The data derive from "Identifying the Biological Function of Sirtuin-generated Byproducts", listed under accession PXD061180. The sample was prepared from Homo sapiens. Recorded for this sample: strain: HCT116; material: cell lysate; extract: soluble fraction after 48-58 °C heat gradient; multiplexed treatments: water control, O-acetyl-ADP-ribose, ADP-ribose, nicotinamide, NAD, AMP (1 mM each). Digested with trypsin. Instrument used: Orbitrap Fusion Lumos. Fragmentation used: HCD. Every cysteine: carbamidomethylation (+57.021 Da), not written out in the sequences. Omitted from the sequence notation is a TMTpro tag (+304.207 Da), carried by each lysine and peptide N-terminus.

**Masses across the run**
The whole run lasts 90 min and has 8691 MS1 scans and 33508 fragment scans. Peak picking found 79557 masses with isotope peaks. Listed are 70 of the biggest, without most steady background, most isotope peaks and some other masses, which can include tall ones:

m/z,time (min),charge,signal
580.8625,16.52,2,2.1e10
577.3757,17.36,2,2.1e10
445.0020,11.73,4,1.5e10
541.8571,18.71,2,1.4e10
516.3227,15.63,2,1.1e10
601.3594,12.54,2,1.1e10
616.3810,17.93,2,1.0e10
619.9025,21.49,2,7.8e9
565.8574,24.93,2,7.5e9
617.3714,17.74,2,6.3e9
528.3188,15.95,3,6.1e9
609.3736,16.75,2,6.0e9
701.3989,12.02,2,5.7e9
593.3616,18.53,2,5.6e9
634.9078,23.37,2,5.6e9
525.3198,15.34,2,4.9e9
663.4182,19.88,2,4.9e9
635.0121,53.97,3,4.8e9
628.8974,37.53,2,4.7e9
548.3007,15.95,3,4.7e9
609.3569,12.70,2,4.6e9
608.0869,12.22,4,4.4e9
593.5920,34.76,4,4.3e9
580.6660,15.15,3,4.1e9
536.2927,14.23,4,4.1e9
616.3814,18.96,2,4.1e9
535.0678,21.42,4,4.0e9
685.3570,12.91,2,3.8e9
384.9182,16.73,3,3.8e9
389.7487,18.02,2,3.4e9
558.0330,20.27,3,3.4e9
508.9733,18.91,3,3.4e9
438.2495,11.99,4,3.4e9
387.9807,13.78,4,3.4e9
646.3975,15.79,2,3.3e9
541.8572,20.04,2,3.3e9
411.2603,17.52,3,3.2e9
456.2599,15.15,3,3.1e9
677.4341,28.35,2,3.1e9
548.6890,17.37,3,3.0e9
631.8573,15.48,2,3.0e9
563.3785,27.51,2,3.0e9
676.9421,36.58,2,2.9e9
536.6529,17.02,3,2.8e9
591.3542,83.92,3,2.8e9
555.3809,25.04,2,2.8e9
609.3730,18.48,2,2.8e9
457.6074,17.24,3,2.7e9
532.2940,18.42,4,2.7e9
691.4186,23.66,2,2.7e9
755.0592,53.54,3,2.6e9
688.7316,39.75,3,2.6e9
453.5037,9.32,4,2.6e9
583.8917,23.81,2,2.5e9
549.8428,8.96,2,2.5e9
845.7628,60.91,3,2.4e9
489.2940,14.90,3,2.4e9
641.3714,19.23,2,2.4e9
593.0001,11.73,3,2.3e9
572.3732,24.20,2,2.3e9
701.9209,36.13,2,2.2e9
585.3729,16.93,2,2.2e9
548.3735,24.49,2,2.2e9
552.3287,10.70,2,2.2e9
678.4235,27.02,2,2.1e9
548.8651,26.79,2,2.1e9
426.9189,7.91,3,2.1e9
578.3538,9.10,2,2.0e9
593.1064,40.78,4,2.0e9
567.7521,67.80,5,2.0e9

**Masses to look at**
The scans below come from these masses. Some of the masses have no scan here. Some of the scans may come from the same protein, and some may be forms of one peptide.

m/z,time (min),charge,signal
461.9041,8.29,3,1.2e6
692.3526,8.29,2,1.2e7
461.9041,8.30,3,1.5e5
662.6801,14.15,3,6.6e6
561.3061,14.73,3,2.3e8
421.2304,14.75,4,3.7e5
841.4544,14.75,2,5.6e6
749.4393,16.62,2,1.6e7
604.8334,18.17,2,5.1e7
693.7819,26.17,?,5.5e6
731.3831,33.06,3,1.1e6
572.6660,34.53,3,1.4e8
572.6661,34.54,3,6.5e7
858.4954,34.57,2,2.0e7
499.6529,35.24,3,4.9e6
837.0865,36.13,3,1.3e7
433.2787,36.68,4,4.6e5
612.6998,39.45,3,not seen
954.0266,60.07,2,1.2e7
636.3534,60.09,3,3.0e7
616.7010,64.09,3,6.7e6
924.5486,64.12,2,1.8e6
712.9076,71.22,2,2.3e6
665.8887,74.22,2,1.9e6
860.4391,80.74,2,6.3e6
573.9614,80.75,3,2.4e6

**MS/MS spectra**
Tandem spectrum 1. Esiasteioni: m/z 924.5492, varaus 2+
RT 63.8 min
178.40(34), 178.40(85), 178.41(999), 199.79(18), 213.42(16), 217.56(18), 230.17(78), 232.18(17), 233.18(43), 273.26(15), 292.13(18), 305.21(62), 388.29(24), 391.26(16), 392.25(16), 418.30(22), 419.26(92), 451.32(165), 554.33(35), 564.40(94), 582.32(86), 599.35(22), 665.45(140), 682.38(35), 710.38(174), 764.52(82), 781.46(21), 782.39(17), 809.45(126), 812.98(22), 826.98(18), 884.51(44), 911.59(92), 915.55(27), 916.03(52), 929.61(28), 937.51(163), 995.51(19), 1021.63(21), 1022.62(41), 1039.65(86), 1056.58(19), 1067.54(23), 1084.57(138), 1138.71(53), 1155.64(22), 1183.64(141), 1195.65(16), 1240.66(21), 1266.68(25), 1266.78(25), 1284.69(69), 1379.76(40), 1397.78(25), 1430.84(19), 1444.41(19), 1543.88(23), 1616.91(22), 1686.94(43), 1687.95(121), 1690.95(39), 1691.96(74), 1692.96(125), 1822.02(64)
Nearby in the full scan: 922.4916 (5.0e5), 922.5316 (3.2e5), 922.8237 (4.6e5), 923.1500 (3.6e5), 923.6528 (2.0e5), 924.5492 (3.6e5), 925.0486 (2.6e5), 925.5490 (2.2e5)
Interpreted peaks: y1 +K = 451.32, y2 +L = 564.40, y3 +T = 665.45, y4 +V = 764.52, y5 +F = 911.59, y6 +Q = 1039.65, y7 +V = 1138.71, y8 +Q = 1266.78, b1 +N = 419.26, b2 +Y = 582.32, b3 +Q = 710.38, b4 +V = 809.45, b5 +Q = 937.51, b6 +F = 1084.57, b7 +V = 1183.64, b8 +T = 1284.69, b9 +L = 1397.78, y6-H2O = 1021.63, y6-NH3 = 1022.62, b6-NH3 = 1067.54, b8-H2O = 1266.68, b9-H2O = 1379.76, a1 = 391.26, a2 = 554.33, a3 = 682.38, a4 = 781.46, a6 = 1056.58, a7 = 1155.64, precursor-H2O 2+ = 915.55, precursor-NH3 2+ = 916.03, internal YQ = 292.13, cleaved tag = 305.21
Proposed sequence: NYQVQFVTLK
ID confidence: 99%
Protein: General transcription factor 3C polypeptide 4 (GTF3C4, Q9UKN8)

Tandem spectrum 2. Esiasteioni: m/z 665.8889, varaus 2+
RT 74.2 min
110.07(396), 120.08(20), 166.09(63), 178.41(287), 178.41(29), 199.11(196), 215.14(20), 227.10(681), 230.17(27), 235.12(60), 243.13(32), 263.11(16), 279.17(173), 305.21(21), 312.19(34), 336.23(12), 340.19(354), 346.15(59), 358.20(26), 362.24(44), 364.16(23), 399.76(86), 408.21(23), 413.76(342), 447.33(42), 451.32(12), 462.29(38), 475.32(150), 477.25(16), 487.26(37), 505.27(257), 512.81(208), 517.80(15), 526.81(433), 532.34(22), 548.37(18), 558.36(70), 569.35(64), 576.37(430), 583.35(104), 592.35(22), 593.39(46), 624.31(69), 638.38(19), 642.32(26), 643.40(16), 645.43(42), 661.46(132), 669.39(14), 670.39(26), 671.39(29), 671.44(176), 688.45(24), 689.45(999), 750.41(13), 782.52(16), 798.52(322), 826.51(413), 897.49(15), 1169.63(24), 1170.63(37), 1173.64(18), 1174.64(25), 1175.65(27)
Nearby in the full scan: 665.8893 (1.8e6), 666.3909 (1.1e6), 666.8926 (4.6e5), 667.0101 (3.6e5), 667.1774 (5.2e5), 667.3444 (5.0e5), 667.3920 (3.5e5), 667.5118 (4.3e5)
Interpreted peaks: y1 +F = 166.09, y2 +L = 279.17, y3 +E = 408.21, y4 +P = 505.27, y5 +H = 642.32, b1 +G = 362.24, b2 +I = 475.32, b3 +T = 576.37, b4 +L = 689.45, b5 +H = 826.51, b5 2+ = 413.76, b6 2+ +P = 462.29, b7 2+ +E = 526.81, b8 2+ +L = 583.35, y4-H2O = 487.26, y5-H2O = 624.31, b3-H2O = 558.36, b4-H2O = 671.44, b7-H2O 2+ = 517.80, a2 = 447.33, a3 = 548.37, a4 = 661.46, a5 = 798.52, internal PE-CO = 199.11, internal IT = 215.14, internal PE = 227.10, internal HP = 235.12, internal EL = 243.13, internal PEL = 340.19, internal HPE-H2O = 346.15, internal HPE = 364.16, internal LHPE = 477.25, H immonium = 110.07, F immonium = 120.08, cleaved tag = 305.21
Proposed sequence: GITLHPELF
ID confidence: 99%
Protein: Long-chain-fatty-acid--CoA ligase 1 (ACSL1, P33121)

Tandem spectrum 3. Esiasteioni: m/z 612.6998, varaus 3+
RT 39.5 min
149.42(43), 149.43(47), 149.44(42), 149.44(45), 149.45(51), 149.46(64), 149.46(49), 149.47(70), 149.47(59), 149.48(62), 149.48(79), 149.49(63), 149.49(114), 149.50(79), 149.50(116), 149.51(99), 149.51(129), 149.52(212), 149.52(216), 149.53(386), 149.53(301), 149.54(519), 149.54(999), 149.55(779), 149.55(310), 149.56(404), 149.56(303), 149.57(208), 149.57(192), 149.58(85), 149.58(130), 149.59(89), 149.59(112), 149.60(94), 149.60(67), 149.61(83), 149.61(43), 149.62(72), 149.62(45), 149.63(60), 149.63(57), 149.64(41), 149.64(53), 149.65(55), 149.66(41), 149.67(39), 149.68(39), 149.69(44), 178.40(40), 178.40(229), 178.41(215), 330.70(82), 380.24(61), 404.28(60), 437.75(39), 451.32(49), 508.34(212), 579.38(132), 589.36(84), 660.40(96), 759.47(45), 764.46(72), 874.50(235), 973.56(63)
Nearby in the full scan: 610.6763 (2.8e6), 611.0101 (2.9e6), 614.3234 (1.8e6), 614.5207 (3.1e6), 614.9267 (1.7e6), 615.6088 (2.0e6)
Interpreted peaks: y1 +K = 451.32, y2 +G = 508.34, y3 +A = 579.38, y5 +GQ = 764.46, b1 +V = 404.28, b3 +GQ = 589.36, b4 +A = 660.40, b5 +V = 759.47, b6 +D = 874.50, b7 +V = 973.56
Proposed sequence: VGQAVDVVGQAGK
ID confidence: 90%
Protein: 26S proteasome non-ATPase regulatory subunit 2 (PSMD2, Q13200)

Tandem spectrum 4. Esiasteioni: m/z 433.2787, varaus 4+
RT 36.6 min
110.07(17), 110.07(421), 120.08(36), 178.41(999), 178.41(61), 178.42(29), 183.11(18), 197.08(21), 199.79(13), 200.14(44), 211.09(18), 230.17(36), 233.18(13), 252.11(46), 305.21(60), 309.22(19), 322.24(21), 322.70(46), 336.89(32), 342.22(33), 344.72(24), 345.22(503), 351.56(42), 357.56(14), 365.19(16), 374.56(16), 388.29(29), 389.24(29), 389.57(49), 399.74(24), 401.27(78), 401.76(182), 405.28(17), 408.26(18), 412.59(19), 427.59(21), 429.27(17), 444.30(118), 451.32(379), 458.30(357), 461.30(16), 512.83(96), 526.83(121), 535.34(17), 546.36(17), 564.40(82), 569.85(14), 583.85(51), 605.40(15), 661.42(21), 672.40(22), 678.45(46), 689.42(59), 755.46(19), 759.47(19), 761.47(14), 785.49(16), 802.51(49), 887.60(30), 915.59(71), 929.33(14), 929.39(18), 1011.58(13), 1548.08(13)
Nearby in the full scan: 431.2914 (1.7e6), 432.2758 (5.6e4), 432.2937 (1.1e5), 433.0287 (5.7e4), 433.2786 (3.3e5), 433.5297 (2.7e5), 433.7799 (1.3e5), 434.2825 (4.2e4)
Interpreted peaks: y1 +K = 451.32, y2 +L = 564.40, y3 +N = 678.45, y4 2+ +H = 408.26, b3 +RID = 689.42, b3 2+ = 345.22, b4 +I = 802.51, b4 2+ = 401.76, b5 +I = 915.59, b5 2+ = 458.30, b6 2+ +H = 526.83, b6 3+ = 351.56, b7 2+ +N = 583.85, b7 3+ = 389.57, y4-NH3 2+ = 399.74, y7-H2O 2+ = 569.85, b3-NH3 = 672.40, b4-NH3 = 785.49, a5 = 887.60, internal HN = 252.11, internal IHN = 365.19, H immonium = 110.07, cleaved tag = 305.21
Proposed sequence: RIDIIHNLK
ID confidence: 99%
Protein: YEATS domain-containing protein 2 (YEATS2, Q9ULM3)

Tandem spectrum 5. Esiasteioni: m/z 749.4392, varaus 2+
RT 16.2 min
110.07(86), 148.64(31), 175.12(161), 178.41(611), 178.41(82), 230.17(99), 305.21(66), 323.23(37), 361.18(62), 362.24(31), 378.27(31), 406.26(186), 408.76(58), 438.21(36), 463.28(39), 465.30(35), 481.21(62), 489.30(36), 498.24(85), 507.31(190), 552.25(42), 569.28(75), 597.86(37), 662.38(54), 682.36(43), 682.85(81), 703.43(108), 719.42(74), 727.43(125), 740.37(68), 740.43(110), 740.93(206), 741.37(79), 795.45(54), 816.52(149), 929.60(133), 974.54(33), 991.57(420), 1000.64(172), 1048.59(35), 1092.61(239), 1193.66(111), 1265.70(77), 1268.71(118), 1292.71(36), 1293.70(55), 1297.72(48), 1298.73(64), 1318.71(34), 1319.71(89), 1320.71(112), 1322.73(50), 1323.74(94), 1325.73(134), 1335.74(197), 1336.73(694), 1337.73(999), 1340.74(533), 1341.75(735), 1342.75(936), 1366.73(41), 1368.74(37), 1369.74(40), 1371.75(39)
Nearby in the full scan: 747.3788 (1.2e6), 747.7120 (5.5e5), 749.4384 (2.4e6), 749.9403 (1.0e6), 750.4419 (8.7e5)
Interpreted peaks: y1 +R = 175.12, y3 +GE = 361.18, y4 +H = 498.24, y5 +A = 569.28, y6 +L = 682.36, y7 +L = 795.45, y9 +PV = 991.57, y10 +T = 1092.61, b1 +T = 406.26, b2 +T = 507.31, b4 +PV = 703.43, b5 +L = 816.52, b6 +L = 929.60, b7 +A = 1000.64, b9 2+ +HG = 597.86, b10 2+ +E = 662.38, y4-NH3 = 481.21, y5-NH3 = 552.25, y9-NH3 = 974.54, b2-H2O = 489.30, a1 = 378.27, precursor-H2O 2+ = 740.43, precursor-NH3 2+ = 740.93, H immonium = 110.07, cleaved tag = 305.21
Proposed sequence: TTPVLLAHGER
ID confidence: 99%
Protein: 26S proteasome non-ATPase regulatory subunit 2 (PSMD2, Q13200)

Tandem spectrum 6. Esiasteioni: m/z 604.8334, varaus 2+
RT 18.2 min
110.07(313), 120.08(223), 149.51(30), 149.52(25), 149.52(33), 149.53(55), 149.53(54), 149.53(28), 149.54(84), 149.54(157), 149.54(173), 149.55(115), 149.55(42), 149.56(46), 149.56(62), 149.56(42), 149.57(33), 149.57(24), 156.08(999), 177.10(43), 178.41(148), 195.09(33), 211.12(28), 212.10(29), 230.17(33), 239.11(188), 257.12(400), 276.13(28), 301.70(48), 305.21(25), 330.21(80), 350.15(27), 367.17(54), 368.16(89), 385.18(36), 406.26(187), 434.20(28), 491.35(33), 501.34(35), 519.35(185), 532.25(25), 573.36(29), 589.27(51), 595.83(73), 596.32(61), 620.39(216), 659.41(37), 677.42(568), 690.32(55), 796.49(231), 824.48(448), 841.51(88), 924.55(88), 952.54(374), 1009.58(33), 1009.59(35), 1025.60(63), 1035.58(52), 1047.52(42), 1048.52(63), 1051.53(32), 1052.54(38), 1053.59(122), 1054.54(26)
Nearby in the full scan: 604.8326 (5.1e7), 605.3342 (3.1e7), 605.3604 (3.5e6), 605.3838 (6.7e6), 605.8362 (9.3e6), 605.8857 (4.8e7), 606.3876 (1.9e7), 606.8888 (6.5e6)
Interpreted peaks: y1 +H = 156.08, y2 +T = 257.12, y3 +Q = 385.18, y4 +F = 532.25, y5 +G = 589.27, y6 +T = 690.32, b1 +T = 406.26, b2 +I = 519.35, b3 +T = 620.39, b4 +G = 677.42, b5 +F = 824.48, b6 +Q = 952.54, b7 +T = 1053.59, y2-H2O = 239.11, y3-H2O = 367.17, y3-NH3 = 368.16, b2-H2O = 501.34, b4-H2O = 659.41, b7-H2O = 1035.58, a2 = 491.35, a5 = 796.49, a6 = 924.55, a7 = 1025.60, precursor-H2O 2+ = 595.83, precursor-NH3 2+ = 596.32, internal FQ = 276.13, internal TGFQ = 434.20, H immonium = 110.07, F immonium = 120.08, cleaved tag = 305.21
Proposed sequence: TITGFQTH
ID confidence: 99%
Protein: 26S proteasome non-ATPase regulatory subunit 2 (PSMD2, Q13200)

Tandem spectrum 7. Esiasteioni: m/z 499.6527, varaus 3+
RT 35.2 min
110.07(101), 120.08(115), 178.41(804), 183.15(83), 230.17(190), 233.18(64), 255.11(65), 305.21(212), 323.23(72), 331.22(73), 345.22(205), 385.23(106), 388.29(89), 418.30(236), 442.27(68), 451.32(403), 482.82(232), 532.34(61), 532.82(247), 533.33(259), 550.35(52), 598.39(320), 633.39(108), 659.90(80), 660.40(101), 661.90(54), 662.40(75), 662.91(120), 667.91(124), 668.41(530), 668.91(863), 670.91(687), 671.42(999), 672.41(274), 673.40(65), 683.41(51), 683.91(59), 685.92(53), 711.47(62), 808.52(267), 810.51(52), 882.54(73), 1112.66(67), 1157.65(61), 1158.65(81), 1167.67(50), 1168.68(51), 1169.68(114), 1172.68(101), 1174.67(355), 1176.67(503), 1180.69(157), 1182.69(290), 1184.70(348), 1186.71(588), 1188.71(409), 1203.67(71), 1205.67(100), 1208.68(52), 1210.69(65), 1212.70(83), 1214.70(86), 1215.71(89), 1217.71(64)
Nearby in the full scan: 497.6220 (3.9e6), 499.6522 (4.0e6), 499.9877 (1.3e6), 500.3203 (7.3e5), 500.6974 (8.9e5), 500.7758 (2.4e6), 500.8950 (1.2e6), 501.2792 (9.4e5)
Interpreted peaks: y1 +K = 451.32, y2 +F = 598.39, y3 +L = 711.47, y4 +P = 808.52, y5 2+ +R = 482.82, b1 +I = 418.30, b2 +D = 533.33, b3 2+ +R = 345.22, b3-H2O = 671.42, b4-NH3 2+ = 385.23, b5-NH3 = 882.54, F immonium = 120.08, cleaved tag = 305.21
Proposed sequence: IDRPLFK
ID confidence: 99%
Protein: S-adenosyl-L-methionine-dependent tRNA 4-demethylwyosine synthase TYW1B (TYW1B, Q6NUM6) (or a close relative)

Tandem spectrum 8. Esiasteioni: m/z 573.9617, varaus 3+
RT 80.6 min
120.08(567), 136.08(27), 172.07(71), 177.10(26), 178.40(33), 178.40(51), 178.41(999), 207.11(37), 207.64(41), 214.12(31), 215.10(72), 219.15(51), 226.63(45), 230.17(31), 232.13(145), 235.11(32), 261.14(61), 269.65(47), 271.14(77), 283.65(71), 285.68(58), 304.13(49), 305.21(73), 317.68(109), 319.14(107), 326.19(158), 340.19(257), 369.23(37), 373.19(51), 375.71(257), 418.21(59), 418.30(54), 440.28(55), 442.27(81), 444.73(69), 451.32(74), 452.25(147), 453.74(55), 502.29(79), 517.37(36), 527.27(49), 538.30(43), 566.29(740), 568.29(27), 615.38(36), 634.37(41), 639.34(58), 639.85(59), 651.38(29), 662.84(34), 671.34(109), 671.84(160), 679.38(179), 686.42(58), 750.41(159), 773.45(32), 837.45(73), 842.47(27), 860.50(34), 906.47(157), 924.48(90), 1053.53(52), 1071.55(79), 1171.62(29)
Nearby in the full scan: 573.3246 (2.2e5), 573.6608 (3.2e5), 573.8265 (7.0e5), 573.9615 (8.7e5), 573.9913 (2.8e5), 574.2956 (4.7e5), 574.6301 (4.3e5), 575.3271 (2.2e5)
Interpreted peaks: y2 +VN = 232.13, b1 +M[Oxidation] = 452.25, b2 +N = 566.29, b3 +L = 679.38, b4 +A = 750.41, b5 +S = 837.45, b6 +S = 924.48, b7 +F = 1071.55, y2-H2O = 214.12, y2-NH3 = 215.10, y4-H2O = 418.21, b2-CH4SO = 502.29, b3-CH4SO = 615.38, b4-CH4SO = 686.42, b5-CH4SO = 773.45, b6-H2O = 906.47, b7-H2O = 1053.53, a2 = 538.30, a3 = 651.38, internal VNG = 271.14, internal NGF = 319.14, F immonium = 120.08, cleaved tag = 305.21
Proposed sequence: M[Oxidation]NLASSFVNGFVN
ID confidence: 99%
Protein: 26S proteasome non-ATPase regulatory subunit 2 (PSMD2, Q13200)

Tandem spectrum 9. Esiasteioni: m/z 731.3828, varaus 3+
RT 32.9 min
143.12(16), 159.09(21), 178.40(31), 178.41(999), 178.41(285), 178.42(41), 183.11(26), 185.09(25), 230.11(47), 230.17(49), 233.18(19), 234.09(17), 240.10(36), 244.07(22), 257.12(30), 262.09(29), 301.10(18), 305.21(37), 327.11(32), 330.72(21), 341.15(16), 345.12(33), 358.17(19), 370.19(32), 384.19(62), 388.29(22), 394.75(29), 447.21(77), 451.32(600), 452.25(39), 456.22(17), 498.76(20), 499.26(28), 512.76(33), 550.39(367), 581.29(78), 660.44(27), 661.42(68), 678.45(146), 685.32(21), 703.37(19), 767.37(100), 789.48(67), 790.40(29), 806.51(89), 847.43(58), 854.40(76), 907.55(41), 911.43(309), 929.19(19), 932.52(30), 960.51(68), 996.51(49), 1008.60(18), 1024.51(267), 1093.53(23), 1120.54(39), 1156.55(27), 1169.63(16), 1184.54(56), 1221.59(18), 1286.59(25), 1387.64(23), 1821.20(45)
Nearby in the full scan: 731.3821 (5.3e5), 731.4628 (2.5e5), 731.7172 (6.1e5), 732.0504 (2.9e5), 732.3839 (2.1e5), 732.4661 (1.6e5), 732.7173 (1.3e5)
Interpreted peaks: y1 +K = 451.32, y2 +V = 550.39, y3 +Q = 678.45, y4 +Q = 806.51, y5 +T = 907.55, y6 +T = 1008.60, b1 +M[Oxidation] = 452.25, b2 +E = 581.29, b3 +W = 767.37, b4 +S = 854.40, b5 +G = 911.43, b6 +I = 1024.51, b7 +C = 1184.54, y3-H2O = 660.44, y3-NH3 = 661.42, y4-NH3 = 789.48, b3-CH4SO = 703.37, b4-CH4SO = 790.40, b5-CH4SO = 847.43, b6-CH4SO = 960.51, b7-CH4SO = 1120.54, b8-CH4SO = 1221.59, a6 = 996.51, a7 = 1156.55, internal TQ = 230.11, internal CT-CO = 234.09, internal CT-H2O = 244.07, internal QQ = 257.12, internal CT = 262.09, internal TQQ = 358.17, W immonium = 159.09, cleaved tag = 305.21
Proposed sequence: M[Oxidation]EWSGICTTQQVK
ID confidence: 99%
Protein: General transcription factor 3C polypeptide 4 (GTF3C4, Q9UKN8)

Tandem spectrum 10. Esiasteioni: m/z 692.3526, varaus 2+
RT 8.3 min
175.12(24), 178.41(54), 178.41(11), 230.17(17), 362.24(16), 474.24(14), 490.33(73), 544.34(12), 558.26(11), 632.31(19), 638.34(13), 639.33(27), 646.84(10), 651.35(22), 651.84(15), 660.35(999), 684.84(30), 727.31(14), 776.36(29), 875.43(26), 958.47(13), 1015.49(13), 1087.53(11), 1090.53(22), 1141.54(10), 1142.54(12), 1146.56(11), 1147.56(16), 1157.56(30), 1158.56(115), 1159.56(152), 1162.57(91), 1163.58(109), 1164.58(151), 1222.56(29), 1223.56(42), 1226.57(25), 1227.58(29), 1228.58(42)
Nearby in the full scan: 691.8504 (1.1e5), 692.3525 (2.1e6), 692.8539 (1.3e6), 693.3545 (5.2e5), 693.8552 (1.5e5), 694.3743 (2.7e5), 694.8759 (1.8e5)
Interpreted peaks: y1 +R = 175.12, y4 +NNA = 474.24, y6 +GT = 632.31, y8 +GS = 776.36, y9 +V = 875.43, b1 +G = 362.24, y5-NH3 = 558.26, y10-CH4SO = 958.47, b3-CH4SO = 544.34, precursor-CH4SO 2+ = 660.35
Proposed sequence: GM[Oxidation]VGSGTNNAR
ID confidence: 90%
Protein: 26S proteasome non-ATPase regulatory subunit 2 (PSMD2, Q13200)

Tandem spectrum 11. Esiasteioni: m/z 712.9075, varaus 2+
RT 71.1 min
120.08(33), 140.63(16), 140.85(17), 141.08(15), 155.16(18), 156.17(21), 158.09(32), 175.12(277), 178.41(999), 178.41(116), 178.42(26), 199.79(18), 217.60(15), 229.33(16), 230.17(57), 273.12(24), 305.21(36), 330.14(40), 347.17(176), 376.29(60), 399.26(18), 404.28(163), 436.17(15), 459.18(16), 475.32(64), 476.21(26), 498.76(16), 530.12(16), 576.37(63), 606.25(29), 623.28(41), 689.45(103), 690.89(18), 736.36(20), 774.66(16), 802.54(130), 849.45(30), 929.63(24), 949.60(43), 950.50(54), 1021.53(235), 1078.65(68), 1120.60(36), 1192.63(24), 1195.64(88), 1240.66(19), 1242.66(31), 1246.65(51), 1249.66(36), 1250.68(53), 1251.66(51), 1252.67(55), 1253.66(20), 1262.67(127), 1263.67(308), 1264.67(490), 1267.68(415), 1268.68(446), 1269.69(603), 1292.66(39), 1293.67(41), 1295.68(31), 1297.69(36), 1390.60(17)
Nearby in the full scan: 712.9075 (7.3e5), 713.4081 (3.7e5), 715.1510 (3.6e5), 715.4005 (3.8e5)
Interpreted peaks: y1 +R = 175.12, y3 +GD = 347.17, y4 +E = 476.21, y5 +F = 623.28, y6 +L = 736.36, y7 +L = 849.45, y8 +T = 950.50, y9 +A = 1021.53, b1 +V = 404.28, b2 +A = 475.32, b3 +T = 576.37, b4 +L = 689.45, b5 +L = 802.54, b6 +F = 949.60, b7 +E = 1078.65, y1-NH3 = 158.09, y2-NH3 = 273.12, y3-NH3 = 330.14, y4-NH3 = 459.18, y5-NH3 = 606.25, a1 = 376.29, internal ATLL = 399.26, F immonium = 120.08, cleaved tag = 305.21
Proposed sequence: VATLLFEGDR
ID confidence: 99%
Protein: Alkyldihydroxyacetonephosphate synthase, peroxisomal (AGPS, O00116)

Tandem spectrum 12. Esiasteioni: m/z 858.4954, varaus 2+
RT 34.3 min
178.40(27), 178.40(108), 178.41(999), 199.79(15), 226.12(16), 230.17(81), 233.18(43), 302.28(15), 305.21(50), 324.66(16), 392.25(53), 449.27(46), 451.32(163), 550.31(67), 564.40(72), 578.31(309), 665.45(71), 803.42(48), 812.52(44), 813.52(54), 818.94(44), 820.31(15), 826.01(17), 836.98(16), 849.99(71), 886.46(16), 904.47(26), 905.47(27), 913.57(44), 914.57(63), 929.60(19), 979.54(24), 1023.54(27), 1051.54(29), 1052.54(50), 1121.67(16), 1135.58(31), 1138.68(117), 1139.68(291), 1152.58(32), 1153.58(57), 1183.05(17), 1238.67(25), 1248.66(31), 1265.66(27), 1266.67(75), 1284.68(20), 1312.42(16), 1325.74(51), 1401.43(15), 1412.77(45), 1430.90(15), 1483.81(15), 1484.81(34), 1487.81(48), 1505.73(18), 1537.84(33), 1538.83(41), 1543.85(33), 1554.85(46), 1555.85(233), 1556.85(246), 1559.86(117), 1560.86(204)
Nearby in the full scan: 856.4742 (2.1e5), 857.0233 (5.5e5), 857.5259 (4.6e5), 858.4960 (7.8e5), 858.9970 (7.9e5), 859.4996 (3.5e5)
Interpreted peaks: y1 +K = 451.32, y2 +L = 564.40, y3 +T = 665.45, y4 +F = 812.52, y5 +T = 913.57, y7 +PQ = 1138.68, b1 +S = 392.25, b2 +G = 449.27, b3 +E = 578.31, b5 +PQ = 803.42, b6 +T = 904.47, b7 +F = 1051.54, b8 +T = 1152.58, b9 +L = 1265.66, b6-H2O = 886.46, a3 = 550.31, a7 = 1023.54, cleaved tag = 305.21, b6 iso1 = 905.47
Proposed sequence: SGEPQTFTLK
ID confidence: 99%
Protein: Integrin beta-1 (ITGB1, P05556)

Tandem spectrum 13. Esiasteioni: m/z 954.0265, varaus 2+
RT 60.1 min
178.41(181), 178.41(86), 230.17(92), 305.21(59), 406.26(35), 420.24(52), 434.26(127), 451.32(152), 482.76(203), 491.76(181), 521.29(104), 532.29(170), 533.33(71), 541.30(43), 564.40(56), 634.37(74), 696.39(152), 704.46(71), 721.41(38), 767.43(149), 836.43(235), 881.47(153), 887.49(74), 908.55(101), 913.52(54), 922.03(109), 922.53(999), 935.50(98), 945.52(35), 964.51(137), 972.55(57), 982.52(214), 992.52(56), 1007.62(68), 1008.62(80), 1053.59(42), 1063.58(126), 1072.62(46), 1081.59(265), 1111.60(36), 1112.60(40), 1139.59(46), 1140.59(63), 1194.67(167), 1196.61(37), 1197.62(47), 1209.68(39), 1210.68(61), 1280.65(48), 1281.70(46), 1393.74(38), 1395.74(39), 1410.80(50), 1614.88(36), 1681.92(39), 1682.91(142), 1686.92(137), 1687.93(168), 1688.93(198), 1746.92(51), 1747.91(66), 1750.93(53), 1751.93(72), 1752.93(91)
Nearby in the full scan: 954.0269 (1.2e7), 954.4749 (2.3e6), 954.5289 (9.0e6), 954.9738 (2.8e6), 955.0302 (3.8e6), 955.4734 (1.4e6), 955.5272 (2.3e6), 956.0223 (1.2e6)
Interpreted peaks: y1 +K = 451.32, y2 +L = 564.40, y6 = 972.55, b1 +E = 434.26, b2 +S = 521.29, b3 +I = 634.37, b4 +S = 721.41, b5 +D = 836.43, b6 +V = 935.50, b7 +G = 992.52, b8 +F = 1139.59, b9 +G = 1196.61, y4-CH4SO = 704.46, y6-CH4SO = 908.55, y7-CH4SO = 1007.62, y9-CH4SO = 1209.68, a1 = 406.26, a8 = 1111.60, precursor-CH4SO 2+ = 922.03, cleaved tag = 305.21, y7-CH4SO iso1 = 1008.62, a8 iso1 = 1112.60, b8 iso1 = 1140.59, b9 iso1 = 1197.62
Proposed sequence: ESISDVGFGM[Oxidation]LK
ID confidence: 99%
Protein: Alkyldihydroxyacetonephosphate synthase, peroxisomal (AGPS, O00116)

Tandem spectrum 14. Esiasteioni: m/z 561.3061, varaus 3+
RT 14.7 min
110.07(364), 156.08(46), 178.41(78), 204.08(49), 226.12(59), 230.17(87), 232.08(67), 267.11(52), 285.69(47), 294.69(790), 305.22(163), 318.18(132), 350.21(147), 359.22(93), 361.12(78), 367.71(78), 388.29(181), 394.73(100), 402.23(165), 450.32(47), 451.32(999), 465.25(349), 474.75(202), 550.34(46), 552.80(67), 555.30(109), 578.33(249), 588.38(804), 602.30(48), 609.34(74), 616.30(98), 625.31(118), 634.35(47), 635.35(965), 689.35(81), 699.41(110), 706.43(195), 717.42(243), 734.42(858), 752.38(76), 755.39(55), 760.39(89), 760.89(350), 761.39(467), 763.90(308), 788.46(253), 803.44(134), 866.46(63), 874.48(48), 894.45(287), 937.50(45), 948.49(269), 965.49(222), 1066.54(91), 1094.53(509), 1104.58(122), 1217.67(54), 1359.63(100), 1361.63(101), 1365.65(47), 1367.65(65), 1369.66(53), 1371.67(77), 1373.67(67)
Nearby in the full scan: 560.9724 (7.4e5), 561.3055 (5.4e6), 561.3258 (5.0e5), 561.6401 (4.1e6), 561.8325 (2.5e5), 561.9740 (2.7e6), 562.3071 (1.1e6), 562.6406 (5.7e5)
Interpreted peaks: y1 +K = 451.32, y2 +H = 588.38, y2 2+ = 294.69, y3 +E = 717.42, y3 2+ = 359.22, y4 +A = 788.46, y4 2+ = 394.73, y5 +C = 948.49, y5 2+ = 474.75, y7 +GV = 1104.58, y7 2+ = 552.80, y8 +L = 1217.67, y8 2+ = 609.34, b1 +C = 465.25, b2 +L = 578.33, b3 +G = 635.35, b4 +V = 734.42, b5 +C = 894.45, b6 +A = 965.49, b7 +E = 1094.53, b8 2+ +H = 616.30, y3-H2O = 699.41, y3-H2O 2+ = 350.21, a2 = 550.34, a4 = 706.43, a5 = 866.46, a6 = 937.50, a7 = 1066.54, precursor-H2O 3+ = 555.30, internal CA-CO = 204.08, internal CA = 232.08, internal EH = 267.11, internal CAE = 361.12, H immonium = 110.07, cleaved tag = 305.22
Proposed sequence: CLGVCAEHK
ID confidence: 99%
Protein: Integrin beta-1 (ITGB1, P05556)

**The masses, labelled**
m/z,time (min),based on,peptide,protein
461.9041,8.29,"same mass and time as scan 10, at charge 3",GM[Oxidation]VGSGTNNAR,PSMD2
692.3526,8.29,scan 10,GM[Oxidation]VGSGTNNAR,PSMD2
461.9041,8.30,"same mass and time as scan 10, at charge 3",GM[Oxidation]VGSGTNNAR,PSMD2
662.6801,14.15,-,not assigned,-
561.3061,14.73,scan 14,CLGVCAEHK,ITGB1
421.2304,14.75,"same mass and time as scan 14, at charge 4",CLGVCAEHK,ITGB1
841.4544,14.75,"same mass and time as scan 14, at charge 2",CLGVCAEHK,ITGB1
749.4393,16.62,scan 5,TTPVLLAHGER,PSMD2
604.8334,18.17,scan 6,TITGFQTH,PSMD2
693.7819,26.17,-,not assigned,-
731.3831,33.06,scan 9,M[Oxidation]EWSGICTTQQVK,GTF3C4
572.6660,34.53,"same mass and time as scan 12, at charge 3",SGEPQTFTLK,ITGB1
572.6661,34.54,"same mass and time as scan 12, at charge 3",SGEPQTFTLK,ITGB1
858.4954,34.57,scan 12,SGEPQTFTLK,ITGB1
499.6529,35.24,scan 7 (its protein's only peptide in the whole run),IDRPLFK,TYW1B (or a close relative) (rests on one peptide)
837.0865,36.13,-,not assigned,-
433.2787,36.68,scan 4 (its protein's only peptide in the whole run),RIDIIHNLK,YEATS2 (rests on one peptide)
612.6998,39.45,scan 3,VGQAVDVVGQAGK,PSMD2
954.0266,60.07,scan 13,ESISDVGFGM[Oxidation]LK,AGPS
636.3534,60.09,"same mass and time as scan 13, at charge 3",ESISDVGFGM[Oxidation]LK,AGPS
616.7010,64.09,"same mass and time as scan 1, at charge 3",NYQVQFVTLK,GTF3C4
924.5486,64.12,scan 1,NYQVQFVTLK,GTF3C4
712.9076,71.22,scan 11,VATLLFEGDR,AGPS
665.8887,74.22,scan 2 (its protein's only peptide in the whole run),GITLHPELF,ACSL1 (rests on one peptide)
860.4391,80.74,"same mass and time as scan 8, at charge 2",M[Oxidation]NLASSFVNGFVN,PSMD2
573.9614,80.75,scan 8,M[Oxidation]NLASSFVNGFVN,PSMD2

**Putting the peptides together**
- Scans 1 and 9: 2 peptides of General transcription factor 3C polypeptide 4 (GTF3C4, Q9UKN8). These scans cover residues 251-263 and 507-516 of its 822 residues.
- Scans 3, 5, 6, 8 and 10: 5 peptides of 26S proteasome non-ATPase regulatory subunit 2 (PSMD2, Q13200). These scans cover residues 370-382, 730-740, 846-858 and 861-879 of its 908 residues.
- Scans 11 and 13: 2 peptides of Alkyldihydroxyacetonephosphate synthase, peroxisomal (AGPS, O00116). These scans cover residues 465-474 and 629-640 of its 658 residues.
- Scans 12 and 14: 2 peptides of Integrin beta-1 (ITGB1, P05556). These scans cover residues 125-134 and 636-644 of its 798 residues.